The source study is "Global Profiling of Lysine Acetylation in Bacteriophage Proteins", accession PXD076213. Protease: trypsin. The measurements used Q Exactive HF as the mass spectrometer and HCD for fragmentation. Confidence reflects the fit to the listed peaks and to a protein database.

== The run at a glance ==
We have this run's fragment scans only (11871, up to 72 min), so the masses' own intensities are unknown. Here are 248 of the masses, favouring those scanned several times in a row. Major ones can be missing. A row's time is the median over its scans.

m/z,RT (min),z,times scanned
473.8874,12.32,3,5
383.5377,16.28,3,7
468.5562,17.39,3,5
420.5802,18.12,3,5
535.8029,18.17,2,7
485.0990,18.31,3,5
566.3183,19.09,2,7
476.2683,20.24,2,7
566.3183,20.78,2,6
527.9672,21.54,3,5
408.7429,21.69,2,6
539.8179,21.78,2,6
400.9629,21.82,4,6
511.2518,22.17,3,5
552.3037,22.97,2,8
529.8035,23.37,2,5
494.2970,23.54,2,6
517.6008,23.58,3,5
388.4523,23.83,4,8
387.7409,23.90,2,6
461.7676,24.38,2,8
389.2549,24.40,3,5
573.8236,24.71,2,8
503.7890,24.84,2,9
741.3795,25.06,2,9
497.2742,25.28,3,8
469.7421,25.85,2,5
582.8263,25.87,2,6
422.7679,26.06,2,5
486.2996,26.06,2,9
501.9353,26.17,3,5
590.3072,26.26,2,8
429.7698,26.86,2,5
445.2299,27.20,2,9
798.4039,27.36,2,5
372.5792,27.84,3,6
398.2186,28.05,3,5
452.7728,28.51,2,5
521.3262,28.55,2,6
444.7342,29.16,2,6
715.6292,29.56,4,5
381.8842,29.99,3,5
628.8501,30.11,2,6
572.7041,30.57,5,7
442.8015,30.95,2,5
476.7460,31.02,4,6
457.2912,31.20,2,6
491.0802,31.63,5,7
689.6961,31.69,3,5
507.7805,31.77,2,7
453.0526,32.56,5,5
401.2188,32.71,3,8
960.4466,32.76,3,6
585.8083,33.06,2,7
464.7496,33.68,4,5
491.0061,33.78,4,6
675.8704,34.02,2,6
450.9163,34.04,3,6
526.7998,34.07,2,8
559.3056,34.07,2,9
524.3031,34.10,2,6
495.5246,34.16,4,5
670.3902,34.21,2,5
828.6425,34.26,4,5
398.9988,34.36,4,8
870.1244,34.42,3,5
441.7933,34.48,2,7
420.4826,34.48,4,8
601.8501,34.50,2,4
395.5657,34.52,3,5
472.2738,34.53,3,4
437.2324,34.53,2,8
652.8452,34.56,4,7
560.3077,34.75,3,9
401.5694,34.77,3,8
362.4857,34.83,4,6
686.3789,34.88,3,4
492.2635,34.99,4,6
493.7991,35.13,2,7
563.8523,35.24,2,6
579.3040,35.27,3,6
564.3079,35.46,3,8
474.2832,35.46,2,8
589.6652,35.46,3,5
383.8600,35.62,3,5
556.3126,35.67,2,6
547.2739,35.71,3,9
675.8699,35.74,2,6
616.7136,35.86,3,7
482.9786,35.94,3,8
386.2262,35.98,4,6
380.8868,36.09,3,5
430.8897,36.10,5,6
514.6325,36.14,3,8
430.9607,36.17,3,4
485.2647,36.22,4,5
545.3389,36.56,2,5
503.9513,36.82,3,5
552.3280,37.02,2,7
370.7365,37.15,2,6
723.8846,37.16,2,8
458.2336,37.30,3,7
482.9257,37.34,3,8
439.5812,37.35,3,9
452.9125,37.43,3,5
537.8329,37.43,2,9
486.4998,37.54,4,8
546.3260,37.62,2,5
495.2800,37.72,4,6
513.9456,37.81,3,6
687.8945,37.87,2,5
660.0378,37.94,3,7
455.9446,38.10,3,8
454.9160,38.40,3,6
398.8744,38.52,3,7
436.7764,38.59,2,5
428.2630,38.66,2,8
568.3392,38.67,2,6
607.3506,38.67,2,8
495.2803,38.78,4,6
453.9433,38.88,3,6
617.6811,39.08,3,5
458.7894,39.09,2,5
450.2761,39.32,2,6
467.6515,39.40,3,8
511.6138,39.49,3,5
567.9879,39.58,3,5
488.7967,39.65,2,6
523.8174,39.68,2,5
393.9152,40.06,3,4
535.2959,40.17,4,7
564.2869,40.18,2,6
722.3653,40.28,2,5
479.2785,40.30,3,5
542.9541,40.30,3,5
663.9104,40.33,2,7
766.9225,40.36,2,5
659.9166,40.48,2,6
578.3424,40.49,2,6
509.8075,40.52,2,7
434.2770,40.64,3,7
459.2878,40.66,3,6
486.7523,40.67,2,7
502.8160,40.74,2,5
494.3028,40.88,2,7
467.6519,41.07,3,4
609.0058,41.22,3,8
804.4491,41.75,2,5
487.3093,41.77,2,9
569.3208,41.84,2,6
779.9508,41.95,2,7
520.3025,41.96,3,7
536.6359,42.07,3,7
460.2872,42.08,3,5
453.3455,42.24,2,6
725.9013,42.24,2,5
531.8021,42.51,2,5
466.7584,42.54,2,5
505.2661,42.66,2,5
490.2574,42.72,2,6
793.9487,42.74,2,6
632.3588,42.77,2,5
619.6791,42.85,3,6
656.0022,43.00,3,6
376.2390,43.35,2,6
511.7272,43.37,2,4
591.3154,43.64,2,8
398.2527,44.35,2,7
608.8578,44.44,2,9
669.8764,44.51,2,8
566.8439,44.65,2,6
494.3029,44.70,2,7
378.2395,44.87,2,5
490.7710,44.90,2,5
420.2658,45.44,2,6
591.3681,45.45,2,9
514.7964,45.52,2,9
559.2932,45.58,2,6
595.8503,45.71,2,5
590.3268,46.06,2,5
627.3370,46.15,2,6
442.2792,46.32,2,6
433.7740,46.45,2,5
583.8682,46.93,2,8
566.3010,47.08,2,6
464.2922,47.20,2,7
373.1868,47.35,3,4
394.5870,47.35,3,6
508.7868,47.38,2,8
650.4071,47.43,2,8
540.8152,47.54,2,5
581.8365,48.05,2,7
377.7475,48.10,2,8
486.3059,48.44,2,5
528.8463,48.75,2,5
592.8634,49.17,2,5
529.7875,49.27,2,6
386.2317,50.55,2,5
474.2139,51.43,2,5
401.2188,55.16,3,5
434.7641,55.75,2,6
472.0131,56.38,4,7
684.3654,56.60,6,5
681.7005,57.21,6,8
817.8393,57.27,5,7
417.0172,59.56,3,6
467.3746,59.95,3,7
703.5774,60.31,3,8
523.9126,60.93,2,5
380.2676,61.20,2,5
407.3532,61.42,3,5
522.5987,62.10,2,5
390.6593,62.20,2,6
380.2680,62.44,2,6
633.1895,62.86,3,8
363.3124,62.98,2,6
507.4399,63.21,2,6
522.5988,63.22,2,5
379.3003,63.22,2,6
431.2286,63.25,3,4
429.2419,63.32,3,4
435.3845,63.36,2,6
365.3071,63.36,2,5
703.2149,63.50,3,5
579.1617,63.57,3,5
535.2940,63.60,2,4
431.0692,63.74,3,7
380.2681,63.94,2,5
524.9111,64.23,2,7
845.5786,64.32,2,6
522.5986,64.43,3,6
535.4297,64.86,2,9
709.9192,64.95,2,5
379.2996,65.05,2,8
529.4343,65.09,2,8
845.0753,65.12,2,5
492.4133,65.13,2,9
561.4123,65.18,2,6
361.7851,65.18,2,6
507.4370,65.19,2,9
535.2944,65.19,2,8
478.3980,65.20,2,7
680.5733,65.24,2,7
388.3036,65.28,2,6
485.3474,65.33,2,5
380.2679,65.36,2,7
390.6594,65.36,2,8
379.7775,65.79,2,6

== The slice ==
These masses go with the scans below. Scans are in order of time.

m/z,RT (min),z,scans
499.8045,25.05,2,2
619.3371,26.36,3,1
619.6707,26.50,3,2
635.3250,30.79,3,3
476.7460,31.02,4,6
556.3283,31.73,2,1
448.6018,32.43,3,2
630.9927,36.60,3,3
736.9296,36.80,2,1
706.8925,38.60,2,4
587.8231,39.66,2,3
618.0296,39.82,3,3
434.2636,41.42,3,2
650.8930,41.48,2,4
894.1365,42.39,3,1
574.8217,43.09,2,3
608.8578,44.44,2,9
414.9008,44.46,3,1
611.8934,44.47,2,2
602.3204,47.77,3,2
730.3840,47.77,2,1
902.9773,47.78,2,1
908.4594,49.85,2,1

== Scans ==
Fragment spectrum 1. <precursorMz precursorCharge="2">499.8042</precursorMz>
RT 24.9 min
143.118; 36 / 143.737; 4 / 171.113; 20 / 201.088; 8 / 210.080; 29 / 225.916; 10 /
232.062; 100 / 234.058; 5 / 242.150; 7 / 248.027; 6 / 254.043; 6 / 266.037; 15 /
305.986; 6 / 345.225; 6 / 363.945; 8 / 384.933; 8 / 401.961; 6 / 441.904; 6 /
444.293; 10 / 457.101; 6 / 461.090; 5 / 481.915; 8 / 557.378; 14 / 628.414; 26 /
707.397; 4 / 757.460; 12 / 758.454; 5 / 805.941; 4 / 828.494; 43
Leading candidate: AVAEALVAVR, probability 0.99
Marked peaks:
mz,ion
345.23,y3
444.29,y4
557.38,y5
628.41,y6
757.46,y7
828.49,y8
171.11,b2
242.15,b3
143.12,a2
201.09,internal-AE

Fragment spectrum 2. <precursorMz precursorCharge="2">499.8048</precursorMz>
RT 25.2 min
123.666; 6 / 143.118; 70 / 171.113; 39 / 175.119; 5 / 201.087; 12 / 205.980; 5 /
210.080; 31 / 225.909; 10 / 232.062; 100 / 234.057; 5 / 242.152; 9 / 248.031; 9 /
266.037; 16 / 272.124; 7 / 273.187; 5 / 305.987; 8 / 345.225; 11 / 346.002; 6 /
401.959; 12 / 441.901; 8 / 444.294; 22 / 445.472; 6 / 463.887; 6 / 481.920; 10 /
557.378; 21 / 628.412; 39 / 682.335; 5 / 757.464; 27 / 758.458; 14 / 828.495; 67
The same precursor as scan 1 and at about the same time. The peaks in common include that scan's b2, b3, y3, y4, y5, y6, y7 and y8.
Leading candidate: AVAEALVAVR, probability 0.99
Marked peaks:
mz,ion
175.12,y1
345.23,y3
444.29,y4
557.38,y5
628.41,y6
757.46,y7
828.50,y8
171.11,b2
242.15,b3
143.12,a2
201.09,internal-AE
272.12,internal-AEA

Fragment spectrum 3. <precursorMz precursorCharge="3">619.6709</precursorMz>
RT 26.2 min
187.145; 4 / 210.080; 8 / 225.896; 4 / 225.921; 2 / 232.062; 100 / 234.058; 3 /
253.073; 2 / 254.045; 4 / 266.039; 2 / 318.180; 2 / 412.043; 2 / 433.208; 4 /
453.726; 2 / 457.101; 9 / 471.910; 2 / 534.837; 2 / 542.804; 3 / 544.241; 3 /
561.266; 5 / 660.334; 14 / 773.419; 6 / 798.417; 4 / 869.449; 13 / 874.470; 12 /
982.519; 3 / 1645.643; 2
Leading candidate: KAGNIAADGAITIVQDGNK via the M+1 peak, probability 0.90
Marked peaks:
mz,ion
318.18,y3
433.21,y4
561.27,y5
660.33,y6
773.42,y7
874.47,y8
798.42,b9
869.45,b10
544.24,y5-NH3

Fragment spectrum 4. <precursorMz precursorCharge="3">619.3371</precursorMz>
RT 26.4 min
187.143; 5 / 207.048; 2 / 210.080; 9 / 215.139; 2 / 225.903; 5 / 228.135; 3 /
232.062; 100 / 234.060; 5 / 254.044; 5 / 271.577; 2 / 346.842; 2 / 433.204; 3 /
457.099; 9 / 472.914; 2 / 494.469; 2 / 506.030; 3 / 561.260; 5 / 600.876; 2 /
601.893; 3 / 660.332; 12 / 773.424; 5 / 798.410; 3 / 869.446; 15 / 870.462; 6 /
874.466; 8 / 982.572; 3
Leading candidate: KAGNIAADGAITIVQDGNK, probability 0.90
Marked peaks:
mz,ion
433.20,y4
561.26,y5
660.33,y6
773.42,y7
874.47,y8
798.41,b9
869.45,b10

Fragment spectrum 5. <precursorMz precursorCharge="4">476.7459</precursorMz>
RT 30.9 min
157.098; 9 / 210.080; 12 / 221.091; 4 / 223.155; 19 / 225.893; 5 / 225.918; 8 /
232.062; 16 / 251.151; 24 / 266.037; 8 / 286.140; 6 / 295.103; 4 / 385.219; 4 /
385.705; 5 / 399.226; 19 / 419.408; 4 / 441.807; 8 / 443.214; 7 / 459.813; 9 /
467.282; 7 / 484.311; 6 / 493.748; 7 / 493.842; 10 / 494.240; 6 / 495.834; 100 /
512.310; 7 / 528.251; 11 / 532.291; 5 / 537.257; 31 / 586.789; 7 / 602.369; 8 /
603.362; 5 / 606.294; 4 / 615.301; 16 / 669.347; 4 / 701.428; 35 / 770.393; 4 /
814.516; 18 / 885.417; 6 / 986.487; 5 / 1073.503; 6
Leading candidate: LGVEIYGVSTDTHFTHK, probability 0.99
Marked peaks:
mz,ion
385.22,y3
532.29,y4
669.35,y5
770.39,y6
385.71,y6^2
885.42,y7
443.21,y7^2
986.49,y8
493.75,y8^2
1073.50,y9
537.26,y9^2
586.79,y10^2
615.30,y11^2
399.23,b4
512.31,b5
528.25,y9-H2O^2
606.29,y11-H2O^2
484.31,a5
286.14,internal-GVE

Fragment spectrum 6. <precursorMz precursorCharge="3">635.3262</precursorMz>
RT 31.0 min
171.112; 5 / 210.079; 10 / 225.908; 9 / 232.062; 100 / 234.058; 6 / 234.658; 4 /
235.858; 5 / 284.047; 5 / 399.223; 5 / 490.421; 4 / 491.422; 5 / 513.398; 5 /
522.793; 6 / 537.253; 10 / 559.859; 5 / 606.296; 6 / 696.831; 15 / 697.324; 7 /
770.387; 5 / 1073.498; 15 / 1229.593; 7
Same neutral mass as scan 5, at another charge and at about the same time. Shared peaks include that scan's b4, y6, y9 and y9^2.
Leading candidate: LGVEIYGVSTDTHFTHK, probability 0.90
Marked peaks:
mz,ion
770.39,y6
1073.50,y9
537.25,y9^2
1229.59,y11
696.83,y12^2
171.11,b2
399.22,b4
606.30,y11-H2O^2

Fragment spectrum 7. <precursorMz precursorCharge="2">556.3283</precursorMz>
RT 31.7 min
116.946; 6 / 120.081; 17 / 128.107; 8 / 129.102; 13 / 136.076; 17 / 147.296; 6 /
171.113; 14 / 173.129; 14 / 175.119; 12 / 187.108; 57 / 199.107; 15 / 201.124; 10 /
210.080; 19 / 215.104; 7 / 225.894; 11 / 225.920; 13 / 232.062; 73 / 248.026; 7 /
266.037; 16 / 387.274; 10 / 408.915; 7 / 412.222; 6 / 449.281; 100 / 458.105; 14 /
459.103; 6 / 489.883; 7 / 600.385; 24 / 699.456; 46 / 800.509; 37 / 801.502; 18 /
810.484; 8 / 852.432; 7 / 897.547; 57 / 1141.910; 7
Leading candidate: DVPTVNVVLR, probability 0.99
Marked peaks:
mz,ion
175.12,y1
387.27,y3
600.39,y5
699.46,y6
800.51,y7
897.55,y8
449.28,y8^2
215.10,b2
187.11,a2
171.11,internal-PT-CO
173.13,internal-TV-CO
199.11,internal-PT
201.12,internal-TV
412.22,internal-PTVN

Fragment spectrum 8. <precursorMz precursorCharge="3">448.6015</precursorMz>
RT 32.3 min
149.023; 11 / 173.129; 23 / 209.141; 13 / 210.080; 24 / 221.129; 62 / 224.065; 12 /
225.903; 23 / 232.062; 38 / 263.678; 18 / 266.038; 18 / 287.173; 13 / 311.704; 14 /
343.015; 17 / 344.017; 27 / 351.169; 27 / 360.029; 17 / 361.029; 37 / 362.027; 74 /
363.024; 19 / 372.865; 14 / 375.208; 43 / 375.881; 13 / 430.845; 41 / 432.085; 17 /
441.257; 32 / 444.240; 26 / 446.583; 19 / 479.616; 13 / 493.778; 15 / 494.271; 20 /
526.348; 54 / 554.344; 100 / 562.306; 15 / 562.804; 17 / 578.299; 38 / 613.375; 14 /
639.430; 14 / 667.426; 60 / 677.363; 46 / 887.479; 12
Leading candidate: GRLNLLVNIM[Oxidation]GK, probability 0.90
Marked peaks:
mz,ion
351.17,y3
578.30,y5
677.36,y6
441.26,b4
221.13,b4^2
554.34,b5
667.43,b6
287.17,y3-CH4SO
526.35,a5
639.43,a6

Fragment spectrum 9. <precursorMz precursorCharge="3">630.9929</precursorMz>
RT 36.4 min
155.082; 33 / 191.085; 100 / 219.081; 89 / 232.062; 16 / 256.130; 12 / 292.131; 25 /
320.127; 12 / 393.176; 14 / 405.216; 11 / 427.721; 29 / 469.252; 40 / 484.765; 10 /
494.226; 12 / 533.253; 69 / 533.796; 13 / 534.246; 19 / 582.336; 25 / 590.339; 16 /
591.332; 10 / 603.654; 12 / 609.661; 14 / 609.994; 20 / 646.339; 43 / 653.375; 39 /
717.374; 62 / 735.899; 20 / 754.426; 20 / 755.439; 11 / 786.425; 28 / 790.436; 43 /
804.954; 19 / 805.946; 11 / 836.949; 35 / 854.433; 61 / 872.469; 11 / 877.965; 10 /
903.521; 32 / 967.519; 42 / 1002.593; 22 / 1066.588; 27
Leading candidate: M[Oxidation]ATTYQIVLHALPM[Oxidation]GGR, probability 0.99
Marked peaks:
mz,ion
533.25,y5
646.34,y6
717.37,y7
854.43,y8
427.72,y8^2
967.52,y9
1066.59,y10
533.80,y10^2
590.34,y11^2
735.90,y13^2
786.43,y14^2
836.95,y15^2
872.47,y16^2
219.08,b2
320.13,b3
469.25,y5-CH4SO
582.34,y6-CH4SO
653.38,y7-CH4SO
790.44,y8-CH4SO
903.52,y9-CH4SO
1002.59,y10-CH4SO
754.43,y14-CH4SO^2
804.95,y15-CH4SO^2
155.08,b2-CH4SO
256.13,b3-CH4SO
191.09,a2
292.13,a3
609.66,prec-CH4SO^3
393.18,internal-TYQ
405.22,internal-YQI
494.23,internal-TTYQ
609.99,prec-CH4SO^3+i

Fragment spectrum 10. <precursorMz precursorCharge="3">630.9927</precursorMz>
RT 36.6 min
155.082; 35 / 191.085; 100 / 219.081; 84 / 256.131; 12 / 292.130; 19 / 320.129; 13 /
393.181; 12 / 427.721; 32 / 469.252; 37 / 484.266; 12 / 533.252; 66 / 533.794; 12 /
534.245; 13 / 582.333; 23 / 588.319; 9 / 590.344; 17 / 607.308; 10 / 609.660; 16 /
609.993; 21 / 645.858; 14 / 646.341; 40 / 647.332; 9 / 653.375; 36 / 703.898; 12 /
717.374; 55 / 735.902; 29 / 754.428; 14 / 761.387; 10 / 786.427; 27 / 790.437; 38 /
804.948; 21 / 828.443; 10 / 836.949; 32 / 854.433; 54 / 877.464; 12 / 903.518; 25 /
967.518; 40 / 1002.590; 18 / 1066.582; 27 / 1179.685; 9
Same precursor as scan 9 and at about the same time. Shared peaks include that scan's y8^2, y9, y10, y10^2, y11^2, y13^2, y14^2 and y15^2.
Leading candidate: M[Oxidation]ATTYQIVLHALPM[Oxidation]GGR, probability 0.99
Marked peaks:
mz,ion
533.25,y5
646.34,y6
717.37,y7
854.43,y8
427.72,y8^2
967.52,y9
484.27,y9^2
1066.58,y10
533.79,y10^2
590.34,y11^2
735.90,y13^2
786.43,y14^2
836.95,y15^2
219.08,b2
320.13,b3
469.25,y5-CH4SO
653.38,y7-CH4SO
790.44,y8-CH4SO
903.52,y9-CH4SO
1002.59,y10-CH4SO
645.86,y12-NH3^2
703.90,y13-CH4SO^2
754.43,y14-CH4SO^2
804.95,y15-CH4SO^2
828.44,y15-NH3^2
155.08,b2-CH4SO
256.13,b3-CH4SO
761.39,b7-CH4SO
191.09,a2
292.13,a3
609.66,prec-CH4SO^3
393.18,internal-TYQ
609.99,prec-CH4SO^3+i

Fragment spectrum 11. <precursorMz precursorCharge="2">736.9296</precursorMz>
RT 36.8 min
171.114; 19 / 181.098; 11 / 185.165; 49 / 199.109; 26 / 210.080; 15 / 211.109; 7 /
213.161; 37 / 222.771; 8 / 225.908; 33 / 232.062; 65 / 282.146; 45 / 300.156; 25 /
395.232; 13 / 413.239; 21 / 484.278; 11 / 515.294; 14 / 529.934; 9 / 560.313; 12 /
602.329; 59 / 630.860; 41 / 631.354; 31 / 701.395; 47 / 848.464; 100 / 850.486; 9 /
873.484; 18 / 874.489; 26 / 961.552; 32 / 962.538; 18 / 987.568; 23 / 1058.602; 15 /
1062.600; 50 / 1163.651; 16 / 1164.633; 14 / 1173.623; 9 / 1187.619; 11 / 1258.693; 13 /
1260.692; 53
Leading candidate: IVPTTIFVSATPAR, probability 0.99
Marked peaks:
mz,ion
515.29,y5
602.33,y6
701.40,y7
848.46,y8
961.55,y9
1062.60,y10
1163.65,y11
1260.69,y12
630.86,y12^2
213.16,b2
185.17,a2
171.11,internal-PT-CO
181.10,internal-PT-H2O
199.11,internal-PT
282.15,internal-PTT-H2O
300.16,internal-PTT
413.24,internal-PTTI
560.31,internal-PTTIF

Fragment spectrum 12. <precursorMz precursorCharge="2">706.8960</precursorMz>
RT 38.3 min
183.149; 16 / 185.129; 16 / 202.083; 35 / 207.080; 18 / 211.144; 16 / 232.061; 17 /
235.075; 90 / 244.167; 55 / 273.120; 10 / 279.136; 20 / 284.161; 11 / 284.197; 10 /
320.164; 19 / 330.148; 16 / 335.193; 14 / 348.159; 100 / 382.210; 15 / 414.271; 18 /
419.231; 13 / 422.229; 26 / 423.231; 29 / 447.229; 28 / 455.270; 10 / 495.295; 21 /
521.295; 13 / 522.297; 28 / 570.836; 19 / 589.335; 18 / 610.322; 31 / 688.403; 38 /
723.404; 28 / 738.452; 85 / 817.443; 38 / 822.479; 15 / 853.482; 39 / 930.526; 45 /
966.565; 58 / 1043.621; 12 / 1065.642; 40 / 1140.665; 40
Leading candidate: M[Oxidation]SLVIDPNIGIPK, probability 0.99
Marked peaks:
mz,ion
244.17,y2
414.27,y4
738.45,y7
853.48,y8
966.57,y9
1065.64,y10
235.08,b2
348.16,b3
447.23,b4
284.16,b3-CH4SO
330.15,b3-H2O
207.08,a2
320.16,a3
419.23,a4
183.15,internal-IP-CO
211.14,internal-IP
284.20,internal-IGI
382.21,internal-PNIG
495.30,internal-PNIGI

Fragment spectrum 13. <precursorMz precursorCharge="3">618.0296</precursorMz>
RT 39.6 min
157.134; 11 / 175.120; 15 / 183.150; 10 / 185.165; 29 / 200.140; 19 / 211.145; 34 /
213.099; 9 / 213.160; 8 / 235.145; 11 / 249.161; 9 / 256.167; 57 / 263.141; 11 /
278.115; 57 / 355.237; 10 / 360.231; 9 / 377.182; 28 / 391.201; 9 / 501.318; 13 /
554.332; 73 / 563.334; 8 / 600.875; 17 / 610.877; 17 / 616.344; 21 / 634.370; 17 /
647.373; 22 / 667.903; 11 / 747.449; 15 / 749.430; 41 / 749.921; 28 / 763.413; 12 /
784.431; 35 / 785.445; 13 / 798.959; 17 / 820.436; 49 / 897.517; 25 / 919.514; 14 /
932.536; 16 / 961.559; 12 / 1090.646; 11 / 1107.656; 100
Leading candidate: AAIVYNLPIIHSTVNVK, probability 0.99
Marked peaks:
mz,ion
360.23,y3
647.37,y6
784.43,y7
897.52,y8
1107.66,y10
554.33,y10^2
610.88,y11^2
667.90,y12^2
749.43,y13^2
798.96,y14^2
256.17,b3
355.24,b4
1090.65,y10-NH3
183.15,internal-LP-CO
185.17,internal-IV-CO
211.15,internal-LP
213.16,internal-IV
235.15,internal-VY-CO
263.14,internal-VY
278.12,internal-YN
377.18,internal-VYN
391.20,internal-YNL
Further peaks fit a co-eluting peptide: AGIIHAAIGQVGFDAAAIR/3 at m/z 617.68, with y1 175.12, y5 501.32, b6 563.33, y6 616.34, b7 634.37, y7 763.41, y8 820.44, b10 932.54

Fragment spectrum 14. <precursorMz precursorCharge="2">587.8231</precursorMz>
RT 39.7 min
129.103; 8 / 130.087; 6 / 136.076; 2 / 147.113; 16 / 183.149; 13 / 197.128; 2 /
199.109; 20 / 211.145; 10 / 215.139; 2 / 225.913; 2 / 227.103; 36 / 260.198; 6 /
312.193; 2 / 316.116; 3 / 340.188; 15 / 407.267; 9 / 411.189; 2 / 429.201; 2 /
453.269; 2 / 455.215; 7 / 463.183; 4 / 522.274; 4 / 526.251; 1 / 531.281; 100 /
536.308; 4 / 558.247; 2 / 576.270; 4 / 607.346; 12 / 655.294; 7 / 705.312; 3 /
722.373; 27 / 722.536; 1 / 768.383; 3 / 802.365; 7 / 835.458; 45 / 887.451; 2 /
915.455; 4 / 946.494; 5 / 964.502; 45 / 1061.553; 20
Leading candidate: LPEIDAEFLK, probability 0.99
Marked peaks:
mz,ion
147.11,y1
260.20,y2
407.27,y3
536.31,y4
607.35,y5
722.37,y6
835.46,y7
964.50,y8
1061.55,y9
531.28,y9^2
211.15,b2
340.19,b3
453.27,b4
768.38,b7
915.46,b8
129.10,y1-H2O
130.09,y1-NH3
946.49,y8-H2O
522.27,y9-H2O^2
183.15,a2
312.19,a3
887.45,a8
199.11,internal-PE-CO
227.10,internal-PE
316.12,internal-DAE
429.20,internal-EIDA
455.22,internal-PEID
463.18,internal-DAEF
526.25,internal-PEIDA
655.29,internal-PEIDAE

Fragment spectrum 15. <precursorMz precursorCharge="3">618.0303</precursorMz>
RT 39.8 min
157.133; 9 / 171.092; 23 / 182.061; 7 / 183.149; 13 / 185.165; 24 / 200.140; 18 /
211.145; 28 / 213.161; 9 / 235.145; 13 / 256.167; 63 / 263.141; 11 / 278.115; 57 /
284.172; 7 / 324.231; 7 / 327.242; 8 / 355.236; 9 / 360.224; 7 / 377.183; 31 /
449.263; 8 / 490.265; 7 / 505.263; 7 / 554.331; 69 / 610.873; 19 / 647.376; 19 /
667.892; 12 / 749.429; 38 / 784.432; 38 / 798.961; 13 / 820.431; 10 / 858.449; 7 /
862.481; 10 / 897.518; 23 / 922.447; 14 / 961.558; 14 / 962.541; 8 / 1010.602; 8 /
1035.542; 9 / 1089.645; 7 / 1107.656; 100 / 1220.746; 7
Same precursor as scan 13 and at about the same time. The peaks in common include that scan's y7, y8, y10, y10^2, y11^2, y12^2, y13^2 and y14^2.
Leading candidate: AAIVYNLPIIHSTVNVK, probability 0.99
Marked peaks:
mz,ion
360.22,y3
647.38,y6
784.43,y7
897.52,y8
449.26,y8^2
1010.60,y9
1107.66,y10
554.33,y10^2
1220.75,y11
610.87,y11^2
667.89,y12^2
749.43,y13^2
798.96,y14^2
256.17,b3
355.24,b4
1089.65,y10-H2O
327.24,a4
183.15,internal-LP-CO
185.17,internal-IV-CO
211.15,internal-LP
213.16,internal-IV
235.15,internal-VY-CO
263.14,internal-VY
278.12,internal-YN
324.23,internal-LPI
377.18,internal-VYN
490.27,internal-IVYN

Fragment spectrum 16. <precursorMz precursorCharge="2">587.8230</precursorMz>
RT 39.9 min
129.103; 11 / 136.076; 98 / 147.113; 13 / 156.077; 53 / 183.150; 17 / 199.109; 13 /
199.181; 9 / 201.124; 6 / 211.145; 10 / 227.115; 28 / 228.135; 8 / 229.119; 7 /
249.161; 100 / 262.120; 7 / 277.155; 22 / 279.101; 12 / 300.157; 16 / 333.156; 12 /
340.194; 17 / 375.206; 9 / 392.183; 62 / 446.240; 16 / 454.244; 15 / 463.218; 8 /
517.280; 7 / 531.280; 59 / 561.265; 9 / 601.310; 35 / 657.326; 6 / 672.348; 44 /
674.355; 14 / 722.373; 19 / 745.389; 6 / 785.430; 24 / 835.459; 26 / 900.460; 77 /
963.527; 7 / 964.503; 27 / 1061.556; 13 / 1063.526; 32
The same precursor as scan 14 and at about the same time. Recurring here: scan 14's b2, y1, y6, y7, y8, y9 and y9^2.
Leading candidate: LPEIDAEFLK, probability 0.99
Marked peaks:
mz,ion
147.11,y1
722.37,y6
835.46,y7
964.50,y8
1061.56,y9
531.28,y9^2
211.15,b2
129.10,y1-H2O
183.15,a2

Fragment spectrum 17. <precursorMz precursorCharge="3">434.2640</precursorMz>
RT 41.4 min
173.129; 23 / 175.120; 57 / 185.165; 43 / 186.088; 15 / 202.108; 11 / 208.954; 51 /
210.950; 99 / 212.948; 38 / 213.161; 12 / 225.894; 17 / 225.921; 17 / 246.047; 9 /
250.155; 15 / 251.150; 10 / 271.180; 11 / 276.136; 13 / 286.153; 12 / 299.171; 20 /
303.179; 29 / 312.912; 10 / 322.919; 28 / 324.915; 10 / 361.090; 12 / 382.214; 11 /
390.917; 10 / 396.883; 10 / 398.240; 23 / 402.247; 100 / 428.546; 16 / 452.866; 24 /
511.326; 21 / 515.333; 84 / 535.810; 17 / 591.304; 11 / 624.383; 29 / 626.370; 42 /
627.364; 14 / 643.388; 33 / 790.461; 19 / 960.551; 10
Leading candidate: VIQGLFQIVQR, probability 0.99
Marked peaks:
mz,ion
175.12,y1
303.18,y2
402.25,y3
515.33,y4
643.39,y5
790.46,y6
213.16,b2
398.24,b4
511.33,b5
286.15,y2-NH3
626.37,y5-NH3
185.17,a2
186.09,internal-QG
276.14,internal-FQ
299.17,internal-IQG

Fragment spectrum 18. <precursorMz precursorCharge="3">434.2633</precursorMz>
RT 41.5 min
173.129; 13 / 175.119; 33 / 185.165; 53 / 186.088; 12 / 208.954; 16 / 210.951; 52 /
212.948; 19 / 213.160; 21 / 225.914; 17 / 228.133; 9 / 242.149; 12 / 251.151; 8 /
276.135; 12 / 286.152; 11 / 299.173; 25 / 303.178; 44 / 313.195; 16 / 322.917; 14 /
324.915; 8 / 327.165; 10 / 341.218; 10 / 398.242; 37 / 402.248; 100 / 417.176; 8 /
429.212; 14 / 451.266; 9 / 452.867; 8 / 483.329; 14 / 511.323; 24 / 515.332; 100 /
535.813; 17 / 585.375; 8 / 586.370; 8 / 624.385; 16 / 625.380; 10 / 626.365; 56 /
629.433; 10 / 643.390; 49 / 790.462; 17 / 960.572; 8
Same precursor as scan 17 and at about the same time. The peaks in common include scan 17's b4, b5, y1, y2, y3, y4, y5 and y6.
Leading candidate: VIQGLFQIVQR, probability 0.99
Marked peaks:
mz,ion
175.12,y1
303.18,y2
402.25,y3
515.33,y4
643.39,y5
790.46,y6
960.57,y8
213.16,b2
341.22,b3
398.24,b4
511.32,b5
286.15,y2-NH3
626.37,y5-NH3
185.17,a2
483.33,a5
186.09,internal-QG
228.13,internal-VQ
242.15,internal-IQ
276.14,internal-FQ
299.17,internal-IQG

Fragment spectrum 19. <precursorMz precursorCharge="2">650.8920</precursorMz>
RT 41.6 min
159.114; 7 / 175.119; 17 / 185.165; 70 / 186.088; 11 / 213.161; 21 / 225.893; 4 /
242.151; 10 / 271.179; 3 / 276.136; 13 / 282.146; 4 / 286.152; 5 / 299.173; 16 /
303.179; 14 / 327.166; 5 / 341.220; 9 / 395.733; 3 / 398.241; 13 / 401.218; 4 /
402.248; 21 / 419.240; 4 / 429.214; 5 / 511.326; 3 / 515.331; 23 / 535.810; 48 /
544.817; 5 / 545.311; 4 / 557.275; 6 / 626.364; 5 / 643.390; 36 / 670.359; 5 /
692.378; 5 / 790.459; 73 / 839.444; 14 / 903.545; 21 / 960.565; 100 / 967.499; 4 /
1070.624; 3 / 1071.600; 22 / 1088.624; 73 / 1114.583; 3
The same neutral mass as scan 17, in a different charge state and at about the same time. Recurring here: scan 17's b4, b5, y1, y2, y3, y4, y5 and y6.
Leading candidate: VIQGLFQIVQR, probability 0.99
Marked peaks:
mz,ion
175.12,y1
303.18,y2
402.25,y3
515.33,y4
643.39,y5
790.46,y6
395.73,y6^2
903.55,y7
960.57,y8
1088.62,y9
544.82,y9^2
213.16,b2
341.22,b3
398.24,b4
511.33,b5
286.15,y2-NH3
626.36,y5-NH3
1071.60,y9-NH3
185.17,a2
186.09,internal-QG
242.15,internal-IQ
276.14,internal-FQ
299.17,internal-IQG

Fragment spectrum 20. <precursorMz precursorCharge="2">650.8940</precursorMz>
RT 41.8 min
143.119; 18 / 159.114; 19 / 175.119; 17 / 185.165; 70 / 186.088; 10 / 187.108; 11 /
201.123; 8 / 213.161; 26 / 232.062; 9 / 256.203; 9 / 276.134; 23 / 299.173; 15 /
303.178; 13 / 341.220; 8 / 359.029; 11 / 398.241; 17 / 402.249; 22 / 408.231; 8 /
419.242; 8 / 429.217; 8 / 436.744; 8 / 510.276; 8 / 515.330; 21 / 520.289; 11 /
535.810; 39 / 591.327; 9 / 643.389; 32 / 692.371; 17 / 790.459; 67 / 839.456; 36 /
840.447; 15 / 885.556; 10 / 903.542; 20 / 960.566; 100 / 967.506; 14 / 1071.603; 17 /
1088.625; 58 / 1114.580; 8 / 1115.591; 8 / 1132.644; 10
Same neutral mass as scan 17, at another charge and at about the same time. Recurring here: scan 17's b2, b4, y1, y2, y3, y4, y5 and y6.
Leading candidate: VIQGLFQIVQR, probability 0.99
Marked peaks:
mz,ion
175.12,y1
303.18,y2
402.25,y3
515.33,y4
643.39,y5
790.46,y6
903.54,y7
960.57,y8
1088.63,y9
213.16,b2
341.22,b3
398.24,b4
1071.60,y9-NH3
185.17,a2
186.09,internal-QG
276.13,internal-FQ
299.17,internal-IQG

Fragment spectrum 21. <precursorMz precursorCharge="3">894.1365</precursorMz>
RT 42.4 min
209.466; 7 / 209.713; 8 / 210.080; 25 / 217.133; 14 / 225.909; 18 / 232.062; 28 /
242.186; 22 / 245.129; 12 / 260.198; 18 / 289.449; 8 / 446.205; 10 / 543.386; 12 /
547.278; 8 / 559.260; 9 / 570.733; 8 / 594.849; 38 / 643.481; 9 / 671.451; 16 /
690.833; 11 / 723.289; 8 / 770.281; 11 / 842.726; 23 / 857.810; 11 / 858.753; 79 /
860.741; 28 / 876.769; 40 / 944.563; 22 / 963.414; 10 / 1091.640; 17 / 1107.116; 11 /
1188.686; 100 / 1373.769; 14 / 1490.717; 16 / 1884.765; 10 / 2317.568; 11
Leading candidate: LKPYANQM[Oxidation]NQTGQPFSWQLAVLK via the M+2 peak, probability 0.90
Marked peaks:
mz,ion
260.20,y2
543.39,y5
671.45,y6
944.56,y8
1091.64,y9
1188.69,y10
594.85,y10^2
1373.77,y12
242.19,b2
1490.72,b13
446.21,internal-PYAN

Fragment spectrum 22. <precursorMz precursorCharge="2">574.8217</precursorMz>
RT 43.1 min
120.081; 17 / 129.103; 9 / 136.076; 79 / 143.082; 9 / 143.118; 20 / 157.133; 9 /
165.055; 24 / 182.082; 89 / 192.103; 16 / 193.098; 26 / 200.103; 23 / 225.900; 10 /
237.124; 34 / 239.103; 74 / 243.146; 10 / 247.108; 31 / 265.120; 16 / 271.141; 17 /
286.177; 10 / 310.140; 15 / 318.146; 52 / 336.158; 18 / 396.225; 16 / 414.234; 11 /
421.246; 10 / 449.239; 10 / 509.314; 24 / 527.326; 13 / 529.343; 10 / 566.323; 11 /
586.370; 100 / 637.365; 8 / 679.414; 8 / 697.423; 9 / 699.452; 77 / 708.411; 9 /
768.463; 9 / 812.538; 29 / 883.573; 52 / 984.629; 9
Leading candidate: AALGTLIGAAAGY, probability 0.99
Marked peaks:
mz,ion
182.08,y1
239.10,y2
310.14,y3
143.08,b2
414.23,b5
527.33,b6
697.42,b8
768.46,b9
396.23,b5-H2O
509.31,b6-H2O
679.41,b8-H2O
200.10,internal-GAA
271.14,internal-GAAA
136.08,immonium Y

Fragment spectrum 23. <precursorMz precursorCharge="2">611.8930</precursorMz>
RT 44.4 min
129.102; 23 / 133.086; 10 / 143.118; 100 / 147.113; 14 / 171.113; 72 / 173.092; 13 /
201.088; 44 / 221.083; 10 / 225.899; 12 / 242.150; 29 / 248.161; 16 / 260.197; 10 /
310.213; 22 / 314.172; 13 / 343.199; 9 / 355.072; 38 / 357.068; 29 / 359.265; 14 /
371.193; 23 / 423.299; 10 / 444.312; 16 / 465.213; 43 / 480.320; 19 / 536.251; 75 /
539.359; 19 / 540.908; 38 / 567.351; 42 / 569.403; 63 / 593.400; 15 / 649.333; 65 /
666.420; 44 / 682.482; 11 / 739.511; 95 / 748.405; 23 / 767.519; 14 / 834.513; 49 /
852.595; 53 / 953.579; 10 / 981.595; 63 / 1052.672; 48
Leading candidate: AVAELGLPIVLK, probability 0.99
Marked peaks:
mz,ion
147.11,y1
260.20,y2
359.27,y3
569.40,y5
682.48,y6
739.51,y7
852.60,y8
1052.67,y10
171.11,b2
242.15,b3
371.19,b4
129.10,y1-H2O
143.12,a2
343.20,a4
173.09,internal-AE-CO
201.09,internal-AE
310.21,internal-PIV
314.17,internal-AEL
423.30,internal-LPIV

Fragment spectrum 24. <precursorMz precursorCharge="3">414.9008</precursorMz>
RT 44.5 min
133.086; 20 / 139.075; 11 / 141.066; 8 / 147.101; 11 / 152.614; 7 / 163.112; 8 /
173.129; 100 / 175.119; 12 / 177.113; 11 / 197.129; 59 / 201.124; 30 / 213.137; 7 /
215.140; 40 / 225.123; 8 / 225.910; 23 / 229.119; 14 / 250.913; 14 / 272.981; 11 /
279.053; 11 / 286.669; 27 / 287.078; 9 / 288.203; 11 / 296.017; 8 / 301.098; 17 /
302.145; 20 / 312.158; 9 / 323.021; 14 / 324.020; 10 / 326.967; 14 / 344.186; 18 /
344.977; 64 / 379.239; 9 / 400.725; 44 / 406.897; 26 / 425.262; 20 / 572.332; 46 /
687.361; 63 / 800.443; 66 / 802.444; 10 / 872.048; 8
Leading candidate: ELSILDFHLR, probability 0.99
Marked peaks:
mz,ion
175.12,y1
288.20,y2
425.26,y3
213.14,y3^2
572.33,y4
286.67,y4^2
687.36,y5
344.19,y5^2
800.44,y6
400.73,y6^2
225.12,b2-H2O
312.16,b3-H2O
215.14,a2
173.13,internal-LS-CO
201.12,internal-LS
229.12,internal-LD

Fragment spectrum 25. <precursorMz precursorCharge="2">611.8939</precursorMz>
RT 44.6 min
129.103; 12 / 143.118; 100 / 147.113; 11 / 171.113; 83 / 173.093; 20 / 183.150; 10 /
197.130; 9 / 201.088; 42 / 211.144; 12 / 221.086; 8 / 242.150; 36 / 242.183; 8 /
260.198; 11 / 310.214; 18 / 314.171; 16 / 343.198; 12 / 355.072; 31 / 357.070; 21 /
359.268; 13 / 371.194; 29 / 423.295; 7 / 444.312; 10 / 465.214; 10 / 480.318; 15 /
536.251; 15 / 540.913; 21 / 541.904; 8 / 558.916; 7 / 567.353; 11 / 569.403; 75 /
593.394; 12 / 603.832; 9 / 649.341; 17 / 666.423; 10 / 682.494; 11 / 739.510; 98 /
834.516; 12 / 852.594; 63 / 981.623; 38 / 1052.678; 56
The same precursor as scan 23 and at about the same time. Recurring here: that scan's y1, y2, y3, y5, y6, y7, y8 and y10.
Leading candidate: AVAELGLPIVLK, probability 0.99
Marked peaks:
mz,ion
147.11,y1
260.20,y2
359.27,y3
569.40,y5
682.49,y6
739.51,y7
852.59,y8
1052.68,y10
171.11,b2
242.15,b3
371.19,b4
129.10,y1-H2O
143.12,a2
343.20,a4
173.09,internal-AE-CO
183.15,internal-LP-CO
201.09,internal-AE
211.14,internal-LP
310.21,internal-PIV
314.17,internal-AEL
423.30,internal-LPIV

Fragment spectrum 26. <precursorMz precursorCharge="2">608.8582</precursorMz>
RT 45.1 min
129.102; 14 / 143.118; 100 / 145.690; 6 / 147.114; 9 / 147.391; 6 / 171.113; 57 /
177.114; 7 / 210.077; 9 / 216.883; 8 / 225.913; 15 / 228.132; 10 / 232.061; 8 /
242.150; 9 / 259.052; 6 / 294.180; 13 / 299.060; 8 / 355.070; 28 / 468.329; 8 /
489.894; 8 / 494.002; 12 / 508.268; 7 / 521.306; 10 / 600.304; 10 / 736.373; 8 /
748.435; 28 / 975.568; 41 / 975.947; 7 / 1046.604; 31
Leading candidate: GLAGGLNINLFK, probability 0.99
Marked peaks:
mz,ion
147.11,y1
294.18,y2
521.31,y4
748.44,y6
975.57,y9
1046.60,y10
171.11,b2
242.15,b3
129.10,y1-H2O
143.12,a2
228.13,internal-LN

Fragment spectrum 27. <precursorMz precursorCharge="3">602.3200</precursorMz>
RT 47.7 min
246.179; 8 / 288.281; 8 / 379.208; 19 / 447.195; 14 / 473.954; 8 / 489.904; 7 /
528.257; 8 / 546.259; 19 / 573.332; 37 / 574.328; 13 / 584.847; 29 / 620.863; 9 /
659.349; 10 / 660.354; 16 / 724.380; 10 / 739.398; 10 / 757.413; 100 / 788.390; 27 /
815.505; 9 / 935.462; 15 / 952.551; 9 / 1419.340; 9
Leading candidate: M[Oxidation]LDAVIEFLPSPTEVK, probability 0.99
Marked peaks:
mz,ion
246.18,y2
573.33,y5
660.35,y6
757.41,y7
379.21,y7^2
447.20,b4
546.26,b5
659.35,b6
788.39,b7
935.46,b8
739.40,y7-H2O
528.26,b5-H2O

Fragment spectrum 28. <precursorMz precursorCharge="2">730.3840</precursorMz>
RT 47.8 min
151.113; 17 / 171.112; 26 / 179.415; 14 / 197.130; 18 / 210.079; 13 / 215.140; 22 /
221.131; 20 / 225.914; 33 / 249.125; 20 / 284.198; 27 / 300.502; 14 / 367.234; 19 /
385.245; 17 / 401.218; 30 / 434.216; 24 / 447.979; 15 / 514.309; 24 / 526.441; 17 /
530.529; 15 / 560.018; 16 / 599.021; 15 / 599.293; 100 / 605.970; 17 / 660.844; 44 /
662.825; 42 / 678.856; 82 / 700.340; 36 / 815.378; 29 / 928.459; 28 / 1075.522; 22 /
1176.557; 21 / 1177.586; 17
Leading candidate: GIITFLDTPGHAAF, probability 0.99
Marked peaks:
mz,ion
599.29,y6
700.34,y7
815.38,y8
928.46,y9
1075.52,y10
1176.56,y11
171.11,b2
284.20,b3
385.25,b4
367.23,b4-H2O
514.31,b5-H2O
197.13,internal-IT-H2O
215.14,internal-IT
221.13,internal-TF-CO
249.13,internal-TF
434.22,internal-PGHAA

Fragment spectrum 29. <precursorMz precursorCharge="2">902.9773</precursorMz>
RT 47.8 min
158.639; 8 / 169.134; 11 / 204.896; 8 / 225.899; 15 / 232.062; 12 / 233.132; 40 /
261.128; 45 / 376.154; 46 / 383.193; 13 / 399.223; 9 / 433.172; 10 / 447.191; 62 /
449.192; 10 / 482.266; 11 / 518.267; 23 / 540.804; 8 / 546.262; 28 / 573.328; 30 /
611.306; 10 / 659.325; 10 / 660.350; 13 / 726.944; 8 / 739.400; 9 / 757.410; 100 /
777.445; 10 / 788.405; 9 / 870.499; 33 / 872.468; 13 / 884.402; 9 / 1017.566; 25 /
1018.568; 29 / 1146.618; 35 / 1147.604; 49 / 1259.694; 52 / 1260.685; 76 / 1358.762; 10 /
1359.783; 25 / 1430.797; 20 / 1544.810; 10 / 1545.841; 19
Same neutral mass as scan 27, in a different charge state and at about the same time. Recurring here: that scan's b4, b5, y5, y6 and y7.
Leading candidate: M[Oxidation]LDAVIEFLPSPTEVK, probability 0.99
Marked peaks:
mz,ion
573.33,y5
660.35,y6
757.41,y7
870.50,y8
1017.57,y9
1146.62,y10
1259.69,y11
1358.76,y12
1544.81,y14
261.13,b2
376.15,b3
447.19,b4
546.26,b5
739.40,y7-H2O
383.19,b4-CH4SO
482.27,b5-CH4SO
233.13,a2
518.27,a5
399.22,internal-LDAV
611.31,internal-PSPTEV
1018.57,y9+i

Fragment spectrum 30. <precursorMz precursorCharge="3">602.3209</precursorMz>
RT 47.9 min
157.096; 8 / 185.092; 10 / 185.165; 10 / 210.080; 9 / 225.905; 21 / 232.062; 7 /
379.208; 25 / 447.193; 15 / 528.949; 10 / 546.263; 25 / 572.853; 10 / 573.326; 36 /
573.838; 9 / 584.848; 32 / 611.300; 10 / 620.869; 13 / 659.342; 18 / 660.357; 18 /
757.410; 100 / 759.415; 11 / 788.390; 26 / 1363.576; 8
The same neutral mass as scan 29, at another charge and at about the same time. Shared peaks include scan 29's b4, b5, y5, y6 and y7.
Leading candidate: M[Oxidation]LDAVIEFLPSPTEVK, probability 0.90
Marked peaks:
mz,ion
573.33,y5
660.36,y6
757.41,y7
379.21,y7^2
447.19,b4
546.26,b5
659.34,b6
788.39,b7
157.10,internal-PS-CO
185.09,internal-PS

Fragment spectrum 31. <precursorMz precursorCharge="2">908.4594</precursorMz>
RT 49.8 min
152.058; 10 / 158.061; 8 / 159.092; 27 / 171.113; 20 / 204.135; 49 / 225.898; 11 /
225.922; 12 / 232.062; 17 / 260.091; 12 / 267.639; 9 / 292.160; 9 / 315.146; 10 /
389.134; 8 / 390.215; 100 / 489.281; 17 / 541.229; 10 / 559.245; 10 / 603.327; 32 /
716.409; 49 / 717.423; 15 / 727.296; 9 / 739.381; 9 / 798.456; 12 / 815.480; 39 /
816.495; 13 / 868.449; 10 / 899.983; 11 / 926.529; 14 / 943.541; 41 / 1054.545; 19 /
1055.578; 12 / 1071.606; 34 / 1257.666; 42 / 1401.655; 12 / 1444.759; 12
Leading candidate: GLSDGEWQQVLNVWGK, probability 0.99
Marked peaks:
mz,ion
204.14,y2
390.22,y3
489.28,y4
603.33,y5
716.41,y6
815.48,y7
943.54,y8
1071.61,y9
1257.67,y10
171.11,b2
559.25,b6
798.46,y7-NH3
541.23,b6-H2O
727.30,b7-H2O
260.09,internal-SDG
315.15,internal-WQ
389.13,internal-SDGE
159.09,immonium W

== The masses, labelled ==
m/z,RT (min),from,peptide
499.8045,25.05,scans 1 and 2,AVAEALVAVR
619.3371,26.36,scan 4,KAGNIAADGAITIVQDGNK
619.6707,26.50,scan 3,KAGNIAADGAITIVQDGNK via the M+1 peak
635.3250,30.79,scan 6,LGVEIYGVSTDTHFTHK
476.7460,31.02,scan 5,LGVEIYGVSTDTHFTHK
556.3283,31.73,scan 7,DVPTVNVVLR
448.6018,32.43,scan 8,GRLNLLVNIM[Oxidation]GK
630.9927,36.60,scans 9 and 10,M[Oxidation]ATTYQIVLHALPM[Oxidation]GGR
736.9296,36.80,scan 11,IVPTTIFVSATPAR
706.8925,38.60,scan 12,M[Oxidation]SLVIDPNIGIPK
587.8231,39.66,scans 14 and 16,LPEIDAEFLK
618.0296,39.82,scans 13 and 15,AAIVYNLPIIHSTVNVK
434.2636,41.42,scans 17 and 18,VIQGLFQIVQR
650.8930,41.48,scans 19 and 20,VIQGLFQIVQR
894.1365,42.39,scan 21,LKPYANQM[Oxidation]NQTGQPFSWQLAVLK via the M+2 peak
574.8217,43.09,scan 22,AALGTLIGAAAGY
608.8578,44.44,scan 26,GLAGGLNINLFK
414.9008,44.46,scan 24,ELSILDFHLR
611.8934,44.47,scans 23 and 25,AVAELGLPIVLK
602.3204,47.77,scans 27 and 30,M[Oxidation]LDAVIEFLPSPTEVK
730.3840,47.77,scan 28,GIITFLDTPGHAAF
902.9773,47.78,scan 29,M[Oxidation]LDAVIEFLPSPTEVK
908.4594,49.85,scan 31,GLSDGEWQQVLNVWGK